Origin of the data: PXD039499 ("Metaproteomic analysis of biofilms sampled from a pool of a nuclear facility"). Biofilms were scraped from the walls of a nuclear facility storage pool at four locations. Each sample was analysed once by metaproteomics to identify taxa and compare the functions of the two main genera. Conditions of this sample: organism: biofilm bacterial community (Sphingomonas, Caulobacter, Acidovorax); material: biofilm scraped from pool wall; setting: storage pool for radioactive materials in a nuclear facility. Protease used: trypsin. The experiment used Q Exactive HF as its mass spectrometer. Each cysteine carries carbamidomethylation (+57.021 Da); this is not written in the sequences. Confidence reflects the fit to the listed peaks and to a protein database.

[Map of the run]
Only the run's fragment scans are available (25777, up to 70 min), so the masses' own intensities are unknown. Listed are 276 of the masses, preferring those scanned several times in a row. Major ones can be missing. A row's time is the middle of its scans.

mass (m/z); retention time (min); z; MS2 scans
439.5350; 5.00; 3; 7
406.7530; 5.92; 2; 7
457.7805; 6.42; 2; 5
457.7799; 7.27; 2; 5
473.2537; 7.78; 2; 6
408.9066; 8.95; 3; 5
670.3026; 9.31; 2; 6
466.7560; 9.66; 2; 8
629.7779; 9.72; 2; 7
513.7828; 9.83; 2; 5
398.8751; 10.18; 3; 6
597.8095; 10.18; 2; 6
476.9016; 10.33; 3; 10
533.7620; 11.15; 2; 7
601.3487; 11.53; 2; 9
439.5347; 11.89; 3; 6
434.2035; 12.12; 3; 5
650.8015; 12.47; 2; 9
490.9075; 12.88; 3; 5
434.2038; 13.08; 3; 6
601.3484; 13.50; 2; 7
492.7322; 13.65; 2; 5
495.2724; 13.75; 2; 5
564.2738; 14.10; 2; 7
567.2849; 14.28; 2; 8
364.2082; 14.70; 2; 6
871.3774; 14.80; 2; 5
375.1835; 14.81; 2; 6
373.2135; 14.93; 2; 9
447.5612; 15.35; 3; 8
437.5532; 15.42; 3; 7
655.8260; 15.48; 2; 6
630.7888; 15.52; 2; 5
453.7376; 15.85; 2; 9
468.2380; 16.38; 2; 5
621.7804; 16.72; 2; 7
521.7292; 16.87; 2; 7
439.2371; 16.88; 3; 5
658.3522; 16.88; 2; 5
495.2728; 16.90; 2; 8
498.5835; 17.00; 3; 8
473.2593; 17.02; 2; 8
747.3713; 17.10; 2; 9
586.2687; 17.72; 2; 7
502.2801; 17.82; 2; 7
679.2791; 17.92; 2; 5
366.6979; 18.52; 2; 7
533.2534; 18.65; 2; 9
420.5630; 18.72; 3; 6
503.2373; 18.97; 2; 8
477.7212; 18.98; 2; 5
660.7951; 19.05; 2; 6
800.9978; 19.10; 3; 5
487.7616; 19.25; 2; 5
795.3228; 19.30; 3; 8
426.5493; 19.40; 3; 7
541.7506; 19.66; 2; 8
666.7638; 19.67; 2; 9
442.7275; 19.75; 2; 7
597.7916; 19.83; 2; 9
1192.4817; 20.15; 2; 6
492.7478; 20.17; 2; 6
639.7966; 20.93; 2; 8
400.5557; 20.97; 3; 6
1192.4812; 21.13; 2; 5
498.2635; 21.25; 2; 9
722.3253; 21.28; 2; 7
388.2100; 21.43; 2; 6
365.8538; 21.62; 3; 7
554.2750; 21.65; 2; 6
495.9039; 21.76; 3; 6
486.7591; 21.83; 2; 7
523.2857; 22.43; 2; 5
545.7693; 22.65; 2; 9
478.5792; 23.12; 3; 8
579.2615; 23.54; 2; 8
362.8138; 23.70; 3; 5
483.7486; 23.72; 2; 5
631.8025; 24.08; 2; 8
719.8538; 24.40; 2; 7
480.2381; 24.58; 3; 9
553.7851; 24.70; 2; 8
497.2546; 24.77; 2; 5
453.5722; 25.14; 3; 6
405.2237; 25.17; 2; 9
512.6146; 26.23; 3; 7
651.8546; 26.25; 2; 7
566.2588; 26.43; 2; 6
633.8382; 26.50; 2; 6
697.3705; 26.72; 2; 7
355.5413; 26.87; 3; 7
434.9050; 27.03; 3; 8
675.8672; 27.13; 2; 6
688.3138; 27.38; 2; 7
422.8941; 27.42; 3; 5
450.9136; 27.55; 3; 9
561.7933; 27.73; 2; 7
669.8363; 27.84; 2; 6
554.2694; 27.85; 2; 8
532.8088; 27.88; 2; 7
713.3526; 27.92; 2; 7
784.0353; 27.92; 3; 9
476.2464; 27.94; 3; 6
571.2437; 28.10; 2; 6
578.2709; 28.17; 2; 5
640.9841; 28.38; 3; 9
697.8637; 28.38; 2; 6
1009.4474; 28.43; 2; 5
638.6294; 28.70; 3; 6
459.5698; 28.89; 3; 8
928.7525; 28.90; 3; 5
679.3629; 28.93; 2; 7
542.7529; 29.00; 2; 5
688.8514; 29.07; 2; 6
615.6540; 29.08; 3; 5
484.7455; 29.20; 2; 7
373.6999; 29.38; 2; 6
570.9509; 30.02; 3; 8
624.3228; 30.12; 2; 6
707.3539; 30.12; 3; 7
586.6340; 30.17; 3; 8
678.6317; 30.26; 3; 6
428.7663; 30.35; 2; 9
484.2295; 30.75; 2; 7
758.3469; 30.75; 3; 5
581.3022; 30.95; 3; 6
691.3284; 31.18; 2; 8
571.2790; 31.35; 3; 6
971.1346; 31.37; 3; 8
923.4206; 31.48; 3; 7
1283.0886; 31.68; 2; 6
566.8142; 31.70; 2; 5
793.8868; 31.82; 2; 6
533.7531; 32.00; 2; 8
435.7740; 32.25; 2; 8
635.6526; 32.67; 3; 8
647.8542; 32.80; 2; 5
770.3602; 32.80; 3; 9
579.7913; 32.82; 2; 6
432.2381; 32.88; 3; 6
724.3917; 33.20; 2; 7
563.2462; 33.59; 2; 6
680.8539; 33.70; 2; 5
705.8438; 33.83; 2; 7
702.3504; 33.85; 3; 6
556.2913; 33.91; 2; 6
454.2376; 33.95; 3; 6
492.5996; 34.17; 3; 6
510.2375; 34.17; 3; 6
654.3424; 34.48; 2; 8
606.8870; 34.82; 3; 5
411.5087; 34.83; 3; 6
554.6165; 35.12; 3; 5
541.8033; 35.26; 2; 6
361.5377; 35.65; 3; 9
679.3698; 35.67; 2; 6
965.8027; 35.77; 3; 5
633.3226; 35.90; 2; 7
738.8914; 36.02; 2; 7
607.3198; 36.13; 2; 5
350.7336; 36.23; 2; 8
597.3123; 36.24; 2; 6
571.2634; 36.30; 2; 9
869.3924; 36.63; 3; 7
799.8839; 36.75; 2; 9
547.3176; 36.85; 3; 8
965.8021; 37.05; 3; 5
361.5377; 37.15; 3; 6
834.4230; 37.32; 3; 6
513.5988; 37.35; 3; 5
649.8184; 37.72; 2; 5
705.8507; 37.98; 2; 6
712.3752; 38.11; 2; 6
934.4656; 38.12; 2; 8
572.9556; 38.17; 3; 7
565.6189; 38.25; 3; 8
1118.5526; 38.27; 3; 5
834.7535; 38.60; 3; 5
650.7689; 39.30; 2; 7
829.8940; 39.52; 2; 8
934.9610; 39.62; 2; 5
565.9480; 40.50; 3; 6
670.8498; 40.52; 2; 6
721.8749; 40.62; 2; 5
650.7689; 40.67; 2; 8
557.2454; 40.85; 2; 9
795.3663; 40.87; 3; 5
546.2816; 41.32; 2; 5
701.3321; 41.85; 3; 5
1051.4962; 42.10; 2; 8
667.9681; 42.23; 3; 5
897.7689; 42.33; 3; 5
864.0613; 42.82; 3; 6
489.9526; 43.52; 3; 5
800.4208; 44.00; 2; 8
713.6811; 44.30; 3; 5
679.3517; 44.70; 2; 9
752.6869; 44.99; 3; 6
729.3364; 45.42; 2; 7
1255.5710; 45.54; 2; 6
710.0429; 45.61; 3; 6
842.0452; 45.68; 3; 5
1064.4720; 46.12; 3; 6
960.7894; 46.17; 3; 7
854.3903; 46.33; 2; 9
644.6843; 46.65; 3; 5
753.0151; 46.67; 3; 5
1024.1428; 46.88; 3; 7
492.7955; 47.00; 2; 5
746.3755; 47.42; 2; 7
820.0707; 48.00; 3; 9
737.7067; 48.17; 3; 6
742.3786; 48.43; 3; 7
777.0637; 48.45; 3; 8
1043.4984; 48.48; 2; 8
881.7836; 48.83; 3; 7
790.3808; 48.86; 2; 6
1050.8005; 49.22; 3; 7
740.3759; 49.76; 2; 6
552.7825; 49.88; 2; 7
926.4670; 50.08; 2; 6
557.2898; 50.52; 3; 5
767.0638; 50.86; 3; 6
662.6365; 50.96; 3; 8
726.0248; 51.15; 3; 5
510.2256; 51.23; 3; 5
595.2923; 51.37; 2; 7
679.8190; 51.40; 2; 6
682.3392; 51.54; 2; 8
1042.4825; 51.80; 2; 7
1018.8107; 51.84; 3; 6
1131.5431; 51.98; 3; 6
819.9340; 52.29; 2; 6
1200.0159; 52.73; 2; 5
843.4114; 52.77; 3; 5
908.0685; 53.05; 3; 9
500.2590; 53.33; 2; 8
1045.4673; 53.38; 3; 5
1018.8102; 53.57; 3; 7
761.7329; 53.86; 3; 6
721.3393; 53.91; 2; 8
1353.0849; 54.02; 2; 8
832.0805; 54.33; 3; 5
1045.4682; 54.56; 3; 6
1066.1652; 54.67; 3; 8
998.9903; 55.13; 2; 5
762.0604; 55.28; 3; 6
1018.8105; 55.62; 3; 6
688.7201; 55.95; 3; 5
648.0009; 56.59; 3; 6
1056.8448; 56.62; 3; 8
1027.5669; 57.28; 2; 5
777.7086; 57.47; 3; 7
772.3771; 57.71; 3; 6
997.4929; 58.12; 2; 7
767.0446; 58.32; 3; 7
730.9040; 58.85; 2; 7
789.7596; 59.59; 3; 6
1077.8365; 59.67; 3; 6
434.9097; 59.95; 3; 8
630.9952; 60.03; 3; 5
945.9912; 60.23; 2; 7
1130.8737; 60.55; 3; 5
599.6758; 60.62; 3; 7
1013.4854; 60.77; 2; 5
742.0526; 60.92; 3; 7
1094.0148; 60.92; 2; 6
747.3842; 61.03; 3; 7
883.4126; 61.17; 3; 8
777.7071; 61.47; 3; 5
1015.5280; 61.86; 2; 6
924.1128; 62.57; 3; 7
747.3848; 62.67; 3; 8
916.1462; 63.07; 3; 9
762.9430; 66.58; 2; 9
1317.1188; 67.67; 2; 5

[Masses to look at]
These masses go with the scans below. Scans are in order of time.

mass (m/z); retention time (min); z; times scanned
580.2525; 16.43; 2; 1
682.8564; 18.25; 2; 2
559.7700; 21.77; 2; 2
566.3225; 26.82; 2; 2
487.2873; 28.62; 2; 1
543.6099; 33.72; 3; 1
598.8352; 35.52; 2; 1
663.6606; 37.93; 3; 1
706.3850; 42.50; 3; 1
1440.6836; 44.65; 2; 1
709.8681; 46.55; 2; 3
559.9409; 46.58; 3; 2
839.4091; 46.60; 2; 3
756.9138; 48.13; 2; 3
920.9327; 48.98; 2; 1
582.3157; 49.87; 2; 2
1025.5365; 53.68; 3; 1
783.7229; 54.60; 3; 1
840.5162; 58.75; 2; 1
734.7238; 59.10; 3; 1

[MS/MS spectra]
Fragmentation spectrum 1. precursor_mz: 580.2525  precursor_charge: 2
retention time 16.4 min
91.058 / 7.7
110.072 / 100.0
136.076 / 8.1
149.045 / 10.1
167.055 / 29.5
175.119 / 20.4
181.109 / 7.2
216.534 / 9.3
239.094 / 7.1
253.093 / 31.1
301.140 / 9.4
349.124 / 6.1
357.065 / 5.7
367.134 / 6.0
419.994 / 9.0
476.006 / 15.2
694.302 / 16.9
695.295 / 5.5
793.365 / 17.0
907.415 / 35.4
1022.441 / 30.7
Candidate peptides:
1. HDNVIMCDR | very strong
Explained peaks: {"y1": 175.119, "y5": 694.302, "y6": 793.365, "y7": 907.415, "y8": 1022.441, "b2": 253.093, "b3": 367.134, "b3-18": 349.124, "immonium H": 110.072}

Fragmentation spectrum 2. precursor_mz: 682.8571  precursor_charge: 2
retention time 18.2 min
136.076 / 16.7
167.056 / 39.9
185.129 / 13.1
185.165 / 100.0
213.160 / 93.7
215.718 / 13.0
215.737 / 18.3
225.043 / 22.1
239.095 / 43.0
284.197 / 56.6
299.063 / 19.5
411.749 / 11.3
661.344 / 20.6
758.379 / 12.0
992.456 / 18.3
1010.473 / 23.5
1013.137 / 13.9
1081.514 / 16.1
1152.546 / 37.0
Candidate peptides:
1. VLAAYADKDKEAA | strong
Explained peaks: {"y6": 661.344, "y9": 1010.473, "y10": 1081.514, "y11": 1152.546, "b2": 213.160, "b3": 284.197, "y7-18": 758.379, "y9-18": 992.456, "a2": 185.165, "int LA": 185.129, "immonium Y": 136.076}

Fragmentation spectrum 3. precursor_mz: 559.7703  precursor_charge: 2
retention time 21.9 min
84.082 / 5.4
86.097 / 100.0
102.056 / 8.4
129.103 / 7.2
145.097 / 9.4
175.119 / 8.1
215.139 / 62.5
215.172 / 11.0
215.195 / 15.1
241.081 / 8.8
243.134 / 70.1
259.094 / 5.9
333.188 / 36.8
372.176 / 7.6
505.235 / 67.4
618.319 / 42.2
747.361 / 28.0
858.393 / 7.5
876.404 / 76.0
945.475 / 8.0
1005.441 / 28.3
Candidate peptides:
1. IEEELGDSAR | very strong
Explained peaks: {"y1": 175.119, "y3": 333.188, "y5": 505.235, "y6": 618.319, "y7": 747.361, "y8": 876.404, "y9": 1005.441, "b2": 243.134, "b3": 372.176, "y8-18": 858.393, "a2": 215.139, "int EE-18": 241.081, "int EE": 259.094, "immonium L/I": 86.097, "immonium E": 102.056}

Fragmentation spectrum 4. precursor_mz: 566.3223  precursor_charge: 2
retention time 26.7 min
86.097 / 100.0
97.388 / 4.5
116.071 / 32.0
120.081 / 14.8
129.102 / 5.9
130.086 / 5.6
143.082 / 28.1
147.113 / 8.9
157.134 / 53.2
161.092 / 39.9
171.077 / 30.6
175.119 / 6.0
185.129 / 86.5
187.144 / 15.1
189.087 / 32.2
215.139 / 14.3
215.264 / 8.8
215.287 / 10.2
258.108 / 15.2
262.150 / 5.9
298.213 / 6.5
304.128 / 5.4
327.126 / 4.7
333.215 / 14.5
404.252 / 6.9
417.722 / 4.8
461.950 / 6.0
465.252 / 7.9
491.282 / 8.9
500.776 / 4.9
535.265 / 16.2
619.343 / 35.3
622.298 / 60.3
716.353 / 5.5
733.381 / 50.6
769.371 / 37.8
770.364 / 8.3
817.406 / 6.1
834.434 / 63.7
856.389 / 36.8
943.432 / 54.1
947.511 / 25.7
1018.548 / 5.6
Candidate peptides:
1. LALTNGASASVK | very strong
Explained peaks: {"y1": 147.113, "y3": 333.215, "y4": 404.252, "y5": 491.282, "y7": 619.343, "y8": 733.381, "y9": 834.434, "y9^2": 417.722, "y10": 947.511, "y11": 1018.548, "b2": 185.129, "b3": 298.213, "y1-18": 129.102, "y1-17": 130.086, "y8-17": 716.353, "y9-17": 817.406, "y10-18^2": 465.252, "y11-18^2": 500.776, "a2": 157.134, "int LT-28": 187.144, "int LT": 215.139, "immonium L/I": 86.097}
Likely co-fragmented peptide: STSSFSCLSR, charge 2, m/z 566.26; its peaks: y1 175.119, b2 189.087, y2 262.150, y4 535.265, y5 622.298, y6 769.371, y8 943.432

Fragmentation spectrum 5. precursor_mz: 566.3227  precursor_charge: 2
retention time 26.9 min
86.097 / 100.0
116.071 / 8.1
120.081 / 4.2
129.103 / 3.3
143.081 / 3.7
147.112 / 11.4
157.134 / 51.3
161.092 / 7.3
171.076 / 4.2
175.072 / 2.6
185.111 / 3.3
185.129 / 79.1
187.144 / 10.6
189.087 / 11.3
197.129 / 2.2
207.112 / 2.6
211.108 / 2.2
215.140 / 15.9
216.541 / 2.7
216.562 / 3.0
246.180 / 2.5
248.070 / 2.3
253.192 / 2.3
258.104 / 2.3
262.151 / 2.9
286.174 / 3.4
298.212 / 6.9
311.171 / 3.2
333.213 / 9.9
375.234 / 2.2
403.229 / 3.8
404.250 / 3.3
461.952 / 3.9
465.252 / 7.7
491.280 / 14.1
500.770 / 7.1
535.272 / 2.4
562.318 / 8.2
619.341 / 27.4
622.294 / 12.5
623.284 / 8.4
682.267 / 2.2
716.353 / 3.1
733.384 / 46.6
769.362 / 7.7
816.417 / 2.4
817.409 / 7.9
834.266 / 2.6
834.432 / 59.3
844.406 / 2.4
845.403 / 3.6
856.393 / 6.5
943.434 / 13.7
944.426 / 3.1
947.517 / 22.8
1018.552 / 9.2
The same precursor as scan 4 and at about the same time. Recurring here: scan 4's y3, y4, y5, y7, y8, y9, y10 and y11.
Candidate peptides:
1. LALTNGASASVK | very strong
Explained peaks: {"y1": 147.112, "y2": 246.180, "y3": 333.213, "y4": 404.250, "y5": 491.280, "y6": 562.318, "y7": 619.341, "y8": 733.384, "y9": 834.432, "y10": 947.517, "y11": 1018.552, "b2": 185.129, "b3": 298.212, "y1-18": 129.103, "y8-17": 716.353, "y9-18": 816.417, "y9-17": 817.409, "y10-18^2": 465.252, "y11-18^2": 500.770, "a2": 157.134, "int LT-28": 187.144, "int LT-18": 197.129, "int LT": 215.140, "int ALT": 286.174, "immonium L/I": 86.097}
Likely co-fragmented peptide: STSSFSCLSR, charge 2, m/z 566.26; its peaks: b2 189.087, y2 262.151, y3 375.234, y5 622.294, y6 769.362, y7 856.393, y8 943.434

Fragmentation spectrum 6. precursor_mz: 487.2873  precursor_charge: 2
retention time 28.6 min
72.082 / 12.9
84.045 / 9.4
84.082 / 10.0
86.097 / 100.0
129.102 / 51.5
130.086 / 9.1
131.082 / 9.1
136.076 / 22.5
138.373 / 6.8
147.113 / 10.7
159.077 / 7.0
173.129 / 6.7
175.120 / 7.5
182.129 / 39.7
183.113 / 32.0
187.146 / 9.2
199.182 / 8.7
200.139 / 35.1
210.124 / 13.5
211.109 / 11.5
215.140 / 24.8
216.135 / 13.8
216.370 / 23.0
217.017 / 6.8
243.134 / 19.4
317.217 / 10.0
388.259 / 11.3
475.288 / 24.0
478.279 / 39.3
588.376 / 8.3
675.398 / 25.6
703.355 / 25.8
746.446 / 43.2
Candidate peptides:
1. QVASLSAGLK | very strong
Explained peaks: {"y1": 147.113, "y3": 317.217, "y4": 388.259, "y5": 475.288, "y6": 588.376, "y7": 675.398, "y8": 746.446, "y1-18": 129.102, "y1-17": 130.086, "b2-18": 210.124, "b2-17": 211.109, "a2": 200.139, "p-18^2": 478.279, "int AS-28": 131.082, "int AS": 159.077, "immonium V": 72.082, "immonium Q-17": 84.045, "immonium K-17": 84.082, "immonium L/I": 86.097}

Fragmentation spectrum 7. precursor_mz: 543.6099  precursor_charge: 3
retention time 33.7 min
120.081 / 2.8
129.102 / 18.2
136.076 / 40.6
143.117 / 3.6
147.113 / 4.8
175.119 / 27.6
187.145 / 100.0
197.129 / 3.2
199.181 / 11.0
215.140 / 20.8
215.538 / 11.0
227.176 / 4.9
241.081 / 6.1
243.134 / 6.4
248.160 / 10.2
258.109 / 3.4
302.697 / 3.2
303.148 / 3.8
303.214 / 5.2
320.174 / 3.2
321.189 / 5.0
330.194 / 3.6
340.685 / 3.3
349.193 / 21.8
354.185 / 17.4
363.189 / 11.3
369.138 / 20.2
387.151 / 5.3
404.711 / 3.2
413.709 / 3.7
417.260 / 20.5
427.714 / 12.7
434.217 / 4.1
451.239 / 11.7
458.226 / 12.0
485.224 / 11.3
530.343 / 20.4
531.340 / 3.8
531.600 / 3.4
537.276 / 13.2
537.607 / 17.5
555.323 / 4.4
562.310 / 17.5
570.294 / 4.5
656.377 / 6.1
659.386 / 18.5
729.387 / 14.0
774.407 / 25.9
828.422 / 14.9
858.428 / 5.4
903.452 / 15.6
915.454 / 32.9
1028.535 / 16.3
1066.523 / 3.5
Candidate peptides:
1. TLEEQLSGDTHGLTK | very strong
Explained peaks: {"y1": 147.113, "y2": 248.160, "y5": 555.323, "y6": 656.377, "y8": 828.422, "y9": 915.454, "y9^2": 458.226, "y10": 1028.535, "b2": 215.140, "b8": 858.428, "y1-18": 129.102, "y6-17^2": 320.174, "y11-17^2": 570.294, "b2-18": 197.129, "a2": 187.145, "p-18^3": 537.607, "int EEQ-18": 369.138, "int EEQ": 387.151}

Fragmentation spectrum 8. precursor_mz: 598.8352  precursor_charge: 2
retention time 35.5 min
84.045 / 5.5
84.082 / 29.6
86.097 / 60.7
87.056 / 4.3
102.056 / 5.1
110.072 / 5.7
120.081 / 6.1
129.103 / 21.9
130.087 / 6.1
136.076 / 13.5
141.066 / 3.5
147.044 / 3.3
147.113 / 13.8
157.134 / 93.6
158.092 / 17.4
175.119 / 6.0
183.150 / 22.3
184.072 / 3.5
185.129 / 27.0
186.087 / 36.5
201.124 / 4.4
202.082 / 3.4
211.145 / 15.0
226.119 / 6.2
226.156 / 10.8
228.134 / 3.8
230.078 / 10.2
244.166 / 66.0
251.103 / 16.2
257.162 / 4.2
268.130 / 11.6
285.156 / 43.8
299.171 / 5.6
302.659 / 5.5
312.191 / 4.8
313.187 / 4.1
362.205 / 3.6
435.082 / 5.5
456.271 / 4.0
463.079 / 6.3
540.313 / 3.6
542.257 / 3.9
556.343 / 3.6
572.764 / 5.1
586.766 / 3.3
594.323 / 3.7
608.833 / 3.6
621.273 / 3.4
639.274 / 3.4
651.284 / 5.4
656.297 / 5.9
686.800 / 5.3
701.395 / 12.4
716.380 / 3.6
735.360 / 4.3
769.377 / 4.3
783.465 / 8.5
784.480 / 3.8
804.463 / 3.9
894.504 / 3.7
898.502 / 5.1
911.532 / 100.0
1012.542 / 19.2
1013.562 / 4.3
Candidate peptides:
1. AINDGGLQAIPK | very strong
Explained peaks: {"y1": 147.113, "y2": 244.166, "y5": 556.343, "y8": 783.465, "y9": 898.502, "y10": 1012.542, "b2": 185.129, "b3": 299.171, "b8": 769.377, "y1-18": 129.103, "y1-17": 130.087, "y2-18": 226.156, "a2": 157.134, "int GGL": 228.134, "int DGG": 230.078, "int LQA": 313.187, "immonium Q-17": 84.045, "immonium K-17": 84.082, "immonium L/I": 86.097, "immonium N": 87.056}

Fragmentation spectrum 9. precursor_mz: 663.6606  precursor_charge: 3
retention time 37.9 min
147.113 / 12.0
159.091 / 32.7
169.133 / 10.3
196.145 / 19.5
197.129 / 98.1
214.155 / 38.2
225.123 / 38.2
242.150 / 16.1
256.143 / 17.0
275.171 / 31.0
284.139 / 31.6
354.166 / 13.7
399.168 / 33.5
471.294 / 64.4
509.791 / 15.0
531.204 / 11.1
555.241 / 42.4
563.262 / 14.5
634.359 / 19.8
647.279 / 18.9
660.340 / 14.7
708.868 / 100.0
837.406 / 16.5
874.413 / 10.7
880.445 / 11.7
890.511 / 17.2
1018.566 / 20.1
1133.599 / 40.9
Candidate peptides:
1. QLESDPWDGAGAKYPVGAK | very strong
Explained peaks: {"y1": 147.113, "y3": 275.171, "y5": 471.294, "y6": 634.359, "y9": 890.511, "y11": 1018.566, "y11^2": 509.791, "y12": 1133.599, "y13^2": 660.340, "y14^2": 708.868, "y17^2": 874.413, "b2": 242.150, "b2-17": 225.123, "b3-17": 354.166, "b5-18": 555.241, "a2": 214.155, "int PV-28": 169.133, "int PV": 197.129, "int PW-28": 256.143, "int PW": 284.139, "int DPW": 399.168, "immonium W": 159.091}

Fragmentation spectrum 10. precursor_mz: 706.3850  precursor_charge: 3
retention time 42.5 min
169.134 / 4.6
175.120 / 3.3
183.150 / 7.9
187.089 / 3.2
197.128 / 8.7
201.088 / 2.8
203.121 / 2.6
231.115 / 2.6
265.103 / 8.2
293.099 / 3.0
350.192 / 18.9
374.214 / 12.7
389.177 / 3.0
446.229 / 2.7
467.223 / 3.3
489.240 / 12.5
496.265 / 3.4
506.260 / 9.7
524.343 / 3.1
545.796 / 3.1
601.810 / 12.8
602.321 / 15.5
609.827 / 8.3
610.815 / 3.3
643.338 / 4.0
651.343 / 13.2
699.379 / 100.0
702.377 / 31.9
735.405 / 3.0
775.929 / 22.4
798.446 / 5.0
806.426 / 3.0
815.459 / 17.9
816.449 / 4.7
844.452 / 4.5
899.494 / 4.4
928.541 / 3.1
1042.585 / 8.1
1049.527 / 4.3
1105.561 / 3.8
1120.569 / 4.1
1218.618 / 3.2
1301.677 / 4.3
Candidate peptides:
1. VPTLIVHGTGDQTVPIDAAGR | very strong
Explained peaks: {"y1": 175.120, "y4": 374.214, "y5": 489.240, "y6": 602.321, "y7": 699.379, "y7^2": 350.192, "y8": 798.446, "y9": 899.494, "b2": 197.128, "b5": 524.343, "b11^2": 545.796, "b12^2": 609.827, "b13-18": 1301.677, "b13-18^2": 651.343, "a2": 169.134}
Likely co-fragmented peptide: GALQNIIPASTGAAK, charge 2, m/z 706.40; its peaks: y8 702.377, y9 815.459, y10 928.541, y11 1042.585

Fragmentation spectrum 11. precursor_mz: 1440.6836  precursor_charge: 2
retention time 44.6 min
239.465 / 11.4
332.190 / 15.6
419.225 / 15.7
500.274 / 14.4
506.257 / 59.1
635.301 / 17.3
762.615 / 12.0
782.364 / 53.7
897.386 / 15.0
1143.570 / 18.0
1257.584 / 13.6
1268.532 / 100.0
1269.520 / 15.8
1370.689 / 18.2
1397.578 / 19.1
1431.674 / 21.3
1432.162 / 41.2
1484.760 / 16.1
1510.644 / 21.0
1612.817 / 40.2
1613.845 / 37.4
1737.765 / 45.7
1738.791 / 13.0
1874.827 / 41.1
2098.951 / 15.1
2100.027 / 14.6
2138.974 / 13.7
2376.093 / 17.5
Candidate peptides:
1. LEKEIETYHNLLEGGQEDFESSGAGK | very strong
Explained peaks: {"y4": 332.190, "y5": 419.225, "y6": 506.257, "y7": 635.301, "y8": 782.364, "y9": 897.386, "y13": 1268.532, "y14": 1397.578, "y15": 1510.644, "y17": 1737.765, "y18": 1874.827, "y20": 2138.974, "b4": 500.274, "b9": 1143.570, "b11": 1370.689, "b13": 1612.817, "b18": 2098.951, "p-18^2": 1431.674, "p-17^2": 1432.162}

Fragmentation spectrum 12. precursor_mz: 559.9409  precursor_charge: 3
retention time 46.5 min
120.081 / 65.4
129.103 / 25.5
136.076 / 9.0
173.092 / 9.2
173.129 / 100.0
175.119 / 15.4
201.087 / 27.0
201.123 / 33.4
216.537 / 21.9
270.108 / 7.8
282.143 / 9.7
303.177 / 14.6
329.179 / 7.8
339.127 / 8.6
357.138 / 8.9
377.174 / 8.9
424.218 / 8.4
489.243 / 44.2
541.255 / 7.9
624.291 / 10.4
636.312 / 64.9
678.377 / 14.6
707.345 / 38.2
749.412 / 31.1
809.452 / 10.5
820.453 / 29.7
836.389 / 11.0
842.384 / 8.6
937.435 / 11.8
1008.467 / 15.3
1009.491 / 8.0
Candidate peptides:
1. SIPDGSIATEAFGEQR | very strong
Explained peaks: {"y1": 175.119, "y2": 303.177, "y4": 489.243, "y5": 636.312, "y6": 707.345, "y7": 836.389, "y8": 937.435, "y9": 1008.467, "b2": 201.123, "a2": 173.129, "int AT": 173.092, "int EA": 201.087, "int PDG": 270.108, "int GSIA": 329.179, "int PDGS": 357.138, "immonium F": 120.081}

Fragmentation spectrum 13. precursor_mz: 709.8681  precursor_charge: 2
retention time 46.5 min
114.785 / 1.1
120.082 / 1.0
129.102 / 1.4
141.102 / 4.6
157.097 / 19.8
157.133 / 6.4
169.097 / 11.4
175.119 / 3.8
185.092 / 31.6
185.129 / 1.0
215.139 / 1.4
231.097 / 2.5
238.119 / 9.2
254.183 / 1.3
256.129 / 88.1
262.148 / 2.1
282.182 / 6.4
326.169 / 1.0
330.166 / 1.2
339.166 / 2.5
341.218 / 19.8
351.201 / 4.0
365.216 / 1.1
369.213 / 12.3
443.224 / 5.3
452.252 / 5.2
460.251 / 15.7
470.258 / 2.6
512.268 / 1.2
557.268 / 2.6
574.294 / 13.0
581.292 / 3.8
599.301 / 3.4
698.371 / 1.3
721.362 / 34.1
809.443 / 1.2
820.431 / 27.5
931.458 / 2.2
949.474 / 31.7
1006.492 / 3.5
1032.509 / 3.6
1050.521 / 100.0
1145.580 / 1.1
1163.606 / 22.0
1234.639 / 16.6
Candidate peptides:
1. SPAITEVFNPTSR | very strong
Explained peaks: {"y1": 175.119, "y2": 262.148, "y4": 460.251, "y5": 574.294, "y6": 721.362, "y7": 820.431, "y8": 949.474, "y9": 1050.521, "y10": 1163.606, "y11": 1234.639, "b2": 185.092, "b3": 256.129, "b4": 369.213, "b5": 470.258, "b6": 599.301, "b7": 698.371, "y4-17": 443.224, "y5-17": 557.268, "y8-18": 931.458, "y9-18": 1032.509, "b3-18": 238.119, "b4-18": 351.201, "b5-18": 452.252, "b6-18": 581.292, "a2": 157.097, "a4": 341.218, "int PA-28": 141.102, "int AI-28": 157.133, "int PA": 169.097, "int AI": 185.129, "int IT": 215.139, "int TE": 231.097, "int PAI": 282.182, "int TEV": 330.166, "int PAITE": 512.268, "immonium F": 120.082}

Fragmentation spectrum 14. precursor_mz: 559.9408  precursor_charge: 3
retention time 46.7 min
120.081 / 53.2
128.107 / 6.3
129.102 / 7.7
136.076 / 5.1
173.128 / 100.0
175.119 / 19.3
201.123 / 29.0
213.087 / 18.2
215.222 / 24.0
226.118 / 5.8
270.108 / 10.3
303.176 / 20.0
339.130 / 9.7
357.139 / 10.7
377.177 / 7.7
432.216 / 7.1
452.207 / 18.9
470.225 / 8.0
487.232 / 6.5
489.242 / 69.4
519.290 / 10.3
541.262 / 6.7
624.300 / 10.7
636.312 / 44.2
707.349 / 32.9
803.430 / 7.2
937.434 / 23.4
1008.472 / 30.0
The same precursor as scan 12 and at about the same time. Shared peaks include that scan's b2, y1, y2, y4, y5, y6, y8 and y9.
Candidate peptides:
1. SIPDGSIATEAFGEQR | very strong
Explained peaks: {"y1": 175.119, "y2": 303.176, "y3": 432.216, "y4": 489.242, "y5": 636.312, "y6": 707.349, "y8": 937.434, "y9": 1008.472, "b2": 201.123, "b5": 470.225, "y12-18^2": 624.300, "b5-18": 452.207, "a2": 173.128, "int PD": 213.087, "int PDG": 270.108, "int PDGS": 357.139, "int PDGSIA": 541.262, "immonium F": 120.081}

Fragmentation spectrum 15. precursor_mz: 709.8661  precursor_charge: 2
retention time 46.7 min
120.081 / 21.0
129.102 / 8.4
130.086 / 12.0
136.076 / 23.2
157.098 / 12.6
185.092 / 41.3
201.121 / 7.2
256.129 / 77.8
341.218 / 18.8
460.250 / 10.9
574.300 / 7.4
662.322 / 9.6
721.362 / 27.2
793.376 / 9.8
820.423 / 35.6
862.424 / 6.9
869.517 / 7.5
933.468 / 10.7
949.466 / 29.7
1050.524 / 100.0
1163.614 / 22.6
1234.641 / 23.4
Same precursor as scan 13 and at about the same time. Recurring here: scan 13's y4, y5, y6, y7, y8, y9, y10 and y11.
Candidate peptides:
1. SPAITEVFNPTSR | very strong
Explained peaks: {"y4": 460.250, "y5": 574.300, "y6": 721.362, "y7": 820.423, "y8": 949.466, "y9": 1050.524, "y10": 1163.614, "y11": 1234.641, "b2": 185.092, "b3": 256.129, "a2": 157.098, "immonium F": 120.081}

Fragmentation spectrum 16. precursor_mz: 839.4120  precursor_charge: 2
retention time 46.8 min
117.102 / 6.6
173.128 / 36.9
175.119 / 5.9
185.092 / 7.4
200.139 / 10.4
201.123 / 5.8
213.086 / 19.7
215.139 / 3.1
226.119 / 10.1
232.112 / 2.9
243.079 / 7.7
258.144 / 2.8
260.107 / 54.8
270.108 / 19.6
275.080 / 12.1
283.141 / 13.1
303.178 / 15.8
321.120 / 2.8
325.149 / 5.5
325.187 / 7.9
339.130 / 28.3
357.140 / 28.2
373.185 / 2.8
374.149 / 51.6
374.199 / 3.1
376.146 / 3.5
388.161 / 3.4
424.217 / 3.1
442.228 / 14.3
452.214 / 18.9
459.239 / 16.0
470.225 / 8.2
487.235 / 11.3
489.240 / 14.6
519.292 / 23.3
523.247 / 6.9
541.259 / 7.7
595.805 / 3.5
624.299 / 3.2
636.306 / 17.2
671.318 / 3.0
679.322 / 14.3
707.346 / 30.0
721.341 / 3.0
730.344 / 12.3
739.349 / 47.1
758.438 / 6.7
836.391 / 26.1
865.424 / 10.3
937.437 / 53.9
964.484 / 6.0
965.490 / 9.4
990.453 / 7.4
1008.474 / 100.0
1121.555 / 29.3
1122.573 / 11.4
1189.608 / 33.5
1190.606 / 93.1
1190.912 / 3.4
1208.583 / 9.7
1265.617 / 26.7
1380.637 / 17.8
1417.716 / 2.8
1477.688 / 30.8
Same neutral mass as scan 12, at another charge and at about the same time. Shared peaks include scan 12's y1, y2, y4, y5, y6, y7, y8 and y9.
Candidate peptides:
1. SIPDGSIATEAFGEQR | very strong
Explained peaks: {"y1": 175.119, "y2": 303.178, "y4": 489.240, "y5": 636.306, "y6": 707.346, "y7": 836.391, "y8": 937.437, "y9": 1008.474, "y10": 1121.555, "y11": 1208.583, "y12": 1265.617, "y13": 1380.637, "y14": 1477.688, "y14^2": 739.349, "b2": 201.123, "b5": 470.225, "y9-18": 990.453, "y12-18^2": 624.299, "y14-18^2": 730.344, "b5-18": 452.214, "a2": 173.128, "a5": 442.228, "int PD-28": 185.092, "int PD": 213.086, "int GSI": 258.144, "int PDG": 270.108, "int PDGS": 357.140, "int PDGSIA": 541.259}

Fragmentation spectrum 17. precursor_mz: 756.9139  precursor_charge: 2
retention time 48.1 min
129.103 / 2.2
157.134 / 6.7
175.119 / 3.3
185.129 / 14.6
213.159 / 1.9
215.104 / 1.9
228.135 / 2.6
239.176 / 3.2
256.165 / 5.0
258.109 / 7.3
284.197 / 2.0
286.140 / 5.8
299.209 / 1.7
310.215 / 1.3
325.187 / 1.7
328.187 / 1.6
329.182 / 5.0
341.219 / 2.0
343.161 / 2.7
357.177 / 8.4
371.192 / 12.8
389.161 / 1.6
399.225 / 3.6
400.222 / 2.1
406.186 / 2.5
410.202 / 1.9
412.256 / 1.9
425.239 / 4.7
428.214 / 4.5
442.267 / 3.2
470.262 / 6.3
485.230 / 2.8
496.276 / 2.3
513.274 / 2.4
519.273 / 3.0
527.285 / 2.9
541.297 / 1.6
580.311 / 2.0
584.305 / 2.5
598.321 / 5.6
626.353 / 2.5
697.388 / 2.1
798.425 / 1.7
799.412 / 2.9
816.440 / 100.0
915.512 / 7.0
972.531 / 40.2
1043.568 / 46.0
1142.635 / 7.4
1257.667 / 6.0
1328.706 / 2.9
Candidate peptides:
1. LAADVAGVPTVICAR | very strong
Explained peaks: {"y1": 175.119, "y3": 406.186, "y4": 519.273, "y7": 816.440, "y8": 915.512, "y9": 972.531, "y10": 1043.568, "y11": 1142.635, "y12": 1257.667, "y13": 1328.706, "b2": 185.129, "b3": 256.165, "b4": 371.192, "b5": 470.262, "b6": 541.297, "b7": 598.321, "b8": 697.388, "y3-17": 389.161, "y7-18": 798.425, "y7-17": 799.412, "b7-18": 580.311, "a2": 157.134, "a5": 442.267, "int VI": 213.159, "int DV": 215.104, "int VAG": 228.135, "int AAD": 258.109, "int ADV": 286.140, "int AGVP": 325.187, "int DVAG": 343.161, "int AADV": 357.177}

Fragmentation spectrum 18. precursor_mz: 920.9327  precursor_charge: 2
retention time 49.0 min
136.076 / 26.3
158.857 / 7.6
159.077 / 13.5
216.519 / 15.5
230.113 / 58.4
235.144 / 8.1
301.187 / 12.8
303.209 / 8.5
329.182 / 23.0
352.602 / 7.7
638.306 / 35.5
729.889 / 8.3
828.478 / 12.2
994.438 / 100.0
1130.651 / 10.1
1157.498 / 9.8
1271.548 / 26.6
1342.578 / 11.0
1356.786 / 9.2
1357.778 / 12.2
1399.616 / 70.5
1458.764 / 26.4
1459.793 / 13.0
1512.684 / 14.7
Candidate peptides:
1. SAAVLGANYPGSDWYNR | very strong
Explained peaks: {"y4": 638.306, "y8": 994.438, "y9": 1157.498, "y10": 1271.548, "y11": 1342.578, "y12": 1399.616, "y13": 1512.684, "b2": 159.077, "b3": 230.113, "b4": 329.182, "a4": 301.187, "immonium Y": 136.076}

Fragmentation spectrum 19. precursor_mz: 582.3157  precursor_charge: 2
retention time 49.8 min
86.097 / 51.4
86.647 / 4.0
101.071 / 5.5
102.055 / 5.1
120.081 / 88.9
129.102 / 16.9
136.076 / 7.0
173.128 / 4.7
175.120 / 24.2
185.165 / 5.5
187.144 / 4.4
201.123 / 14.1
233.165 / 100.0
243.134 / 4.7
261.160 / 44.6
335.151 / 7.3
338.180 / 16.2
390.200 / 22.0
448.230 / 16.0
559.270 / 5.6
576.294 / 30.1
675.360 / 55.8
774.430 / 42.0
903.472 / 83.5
Candidate peptides:
1. FLEVVQLCR | very strong
Explained peaks: {"y1": 175.120, "y2": 335.151, "y3": 448.230, "y4": 576.294, "y5": 675.360, "y5^2": 338.180, "y6": 774.430, "y7": 903.472, "b2": 261.160, "b3": 390.200, "y4-17": 559.270, "a2": 233.165, "int LE": 243.134, "immonium L/I": 86.097, "immonium Q": 101.071, "immonium E": 102.055, "immonium F": 120.081}

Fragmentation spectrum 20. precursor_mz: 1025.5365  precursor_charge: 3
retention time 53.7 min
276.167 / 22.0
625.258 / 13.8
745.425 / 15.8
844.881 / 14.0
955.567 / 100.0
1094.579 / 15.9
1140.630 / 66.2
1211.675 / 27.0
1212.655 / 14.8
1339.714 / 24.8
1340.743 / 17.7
Candidate peptides:
1. VSGYVDKVFVGENQNVQAGQPLLQIDTR | strong
Explained peaks: {"y2": 276.167, "y6": 745.425, "y8": 955.567, "y10": 1140.630, "y11": 1211.675, "y12": 1339.714, "b10": 1094.579}

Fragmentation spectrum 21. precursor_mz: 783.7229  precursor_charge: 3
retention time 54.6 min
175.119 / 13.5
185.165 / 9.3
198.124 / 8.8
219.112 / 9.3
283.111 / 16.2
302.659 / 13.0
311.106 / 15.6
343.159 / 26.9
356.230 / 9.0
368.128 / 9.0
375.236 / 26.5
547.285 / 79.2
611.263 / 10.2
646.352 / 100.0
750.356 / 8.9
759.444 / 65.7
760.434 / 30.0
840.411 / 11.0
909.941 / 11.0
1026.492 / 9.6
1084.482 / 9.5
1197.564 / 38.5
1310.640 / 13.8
Candidate peptides:
1. LNDPSSTQGGFNSGNLLVGDISR via the M+1 peak | strong
Explained peaks: {"y1": 175.119, "y3": 375.236, "y5": 547.285, "y6": 646.352, "y7": 759.444, "b3": 343.159}

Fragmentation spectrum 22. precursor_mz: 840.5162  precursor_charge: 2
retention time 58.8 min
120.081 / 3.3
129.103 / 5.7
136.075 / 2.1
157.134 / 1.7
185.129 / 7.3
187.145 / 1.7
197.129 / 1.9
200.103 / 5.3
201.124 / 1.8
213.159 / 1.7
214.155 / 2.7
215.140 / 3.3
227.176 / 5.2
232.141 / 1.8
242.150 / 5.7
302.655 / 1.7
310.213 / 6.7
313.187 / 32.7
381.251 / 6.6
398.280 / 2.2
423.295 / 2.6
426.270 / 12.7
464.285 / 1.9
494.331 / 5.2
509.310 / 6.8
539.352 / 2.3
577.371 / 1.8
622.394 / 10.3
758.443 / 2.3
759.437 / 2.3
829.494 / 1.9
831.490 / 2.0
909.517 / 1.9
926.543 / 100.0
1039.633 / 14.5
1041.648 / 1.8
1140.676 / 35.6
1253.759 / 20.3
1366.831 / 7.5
Candidate peptides:
1. LAQILTIPGNVTLLGR via the M+1 peak | very strong
Explained peaks: {"y2": 232.141, "y8": 829.494, "y9": 926.543, "y10": 1039.633, "y11": 1140.676, "y12": 1253.759, "b2": 185.129, "b3": 313.187, "b4": 426.270, "b5": 539.352, "y9-17": 909.517, "b6-18": 622.394, "a2": 157.134, "a4": 398.280, "int LT-28": 187.145, "int LT-18": 197.129, "int AQ": 200.103, "int VT": 201.124, "int QI-28": 214.155, "int LT": 215.140, "int IL": 227.176, "int QI": 242.150}

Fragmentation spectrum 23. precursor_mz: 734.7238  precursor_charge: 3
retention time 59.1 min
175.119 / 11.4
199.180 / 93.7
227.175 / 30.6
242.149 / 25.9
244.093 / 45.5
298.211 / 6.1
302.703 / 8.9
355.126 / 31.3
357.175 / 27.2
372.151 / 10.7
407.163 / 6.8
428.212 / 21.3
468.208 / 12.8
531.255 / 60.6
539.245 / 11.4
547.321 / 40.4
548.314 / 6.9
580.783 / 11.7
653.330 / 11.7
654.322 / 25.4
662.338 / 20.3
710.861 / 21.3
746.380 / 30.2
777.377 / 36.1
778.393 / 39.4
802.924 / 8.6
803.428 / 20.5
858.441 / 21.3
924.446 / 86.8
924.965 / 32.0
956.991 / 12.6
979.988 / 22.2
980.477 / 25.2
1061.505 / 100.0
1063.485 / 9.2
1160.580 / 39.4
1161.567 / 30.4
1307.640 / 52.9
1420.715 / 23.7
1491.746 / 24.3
Candidate peptides:
1. ILQDQLALFVHFDDSALTR | very strong
Explained peaks: {"y1": 175.119, "y5": 547.321, "y6": 662.338, "y7": 777.377, "y8": 924.446, "y9": 1061.505, "y9^2": 531.255, "y10": 1160.580, "y10^2": 580.783, "y11": 1307.640, "y11^2": 654.322, "y12": 1420.715, "y12^2": 710.861, "y13": 1491.746, "y13^2": 746.380, "y14^2": 802.924, "b2": 227.175, "y15-17^2": 858.441, "y17-17^2": 979.988, "a2": 199.180, "int LQ": 242.149, "int QD": 244.093, "int LAL": 298.211, "int LQD": 357.175, "int QDQ": 372.151, "int DQLA": 428.212}

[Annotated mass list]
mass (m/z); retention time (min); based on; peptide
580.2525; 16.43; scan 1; HDNVIMCDR
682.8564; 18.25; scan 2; VLAAYADKDKEAA
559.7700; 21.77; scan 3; IEEELGDSAR
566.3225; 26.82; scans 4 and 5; LALTNGASASVK
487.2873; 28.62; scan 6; QVASLSAGLK
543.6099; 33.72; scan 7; TLEEQLSGDTHGLTK
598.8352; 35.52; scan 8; AINDGGLQAIPK
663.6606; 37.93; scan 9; QLESDPWDGAGAKYPVGAK
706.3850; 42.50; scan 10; VPTLIVHGTGDQTVPIDAAGR
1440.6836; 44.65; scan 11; LEKEIETYHNLLEGGQEDFESSGAGK
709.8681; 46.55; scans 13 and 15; SPAITEVFNPTSR
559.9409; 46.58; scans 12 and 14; SIPDGSIATEAFGEQR
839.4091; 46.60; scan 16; SIPDGSIATEAFGEQR
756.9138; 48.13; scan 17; LAADVAGVPTVICAR
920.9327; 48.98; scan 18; SAAVLGANYPGSDWYNR
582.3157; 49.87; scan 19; FLEVVQLCR
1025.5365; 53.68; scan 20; VSGYVDKVFVGENQNVQAGQPLLQIDTR
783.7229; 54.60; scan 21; LNDPSSTQGGFNSGNLLVGDISR via the M+1 peak
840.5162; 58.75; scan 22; LAQILTIPGNVTLLGR via the M+1 peak
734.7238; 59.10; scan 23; ILQDQLALFVHFDDSALTR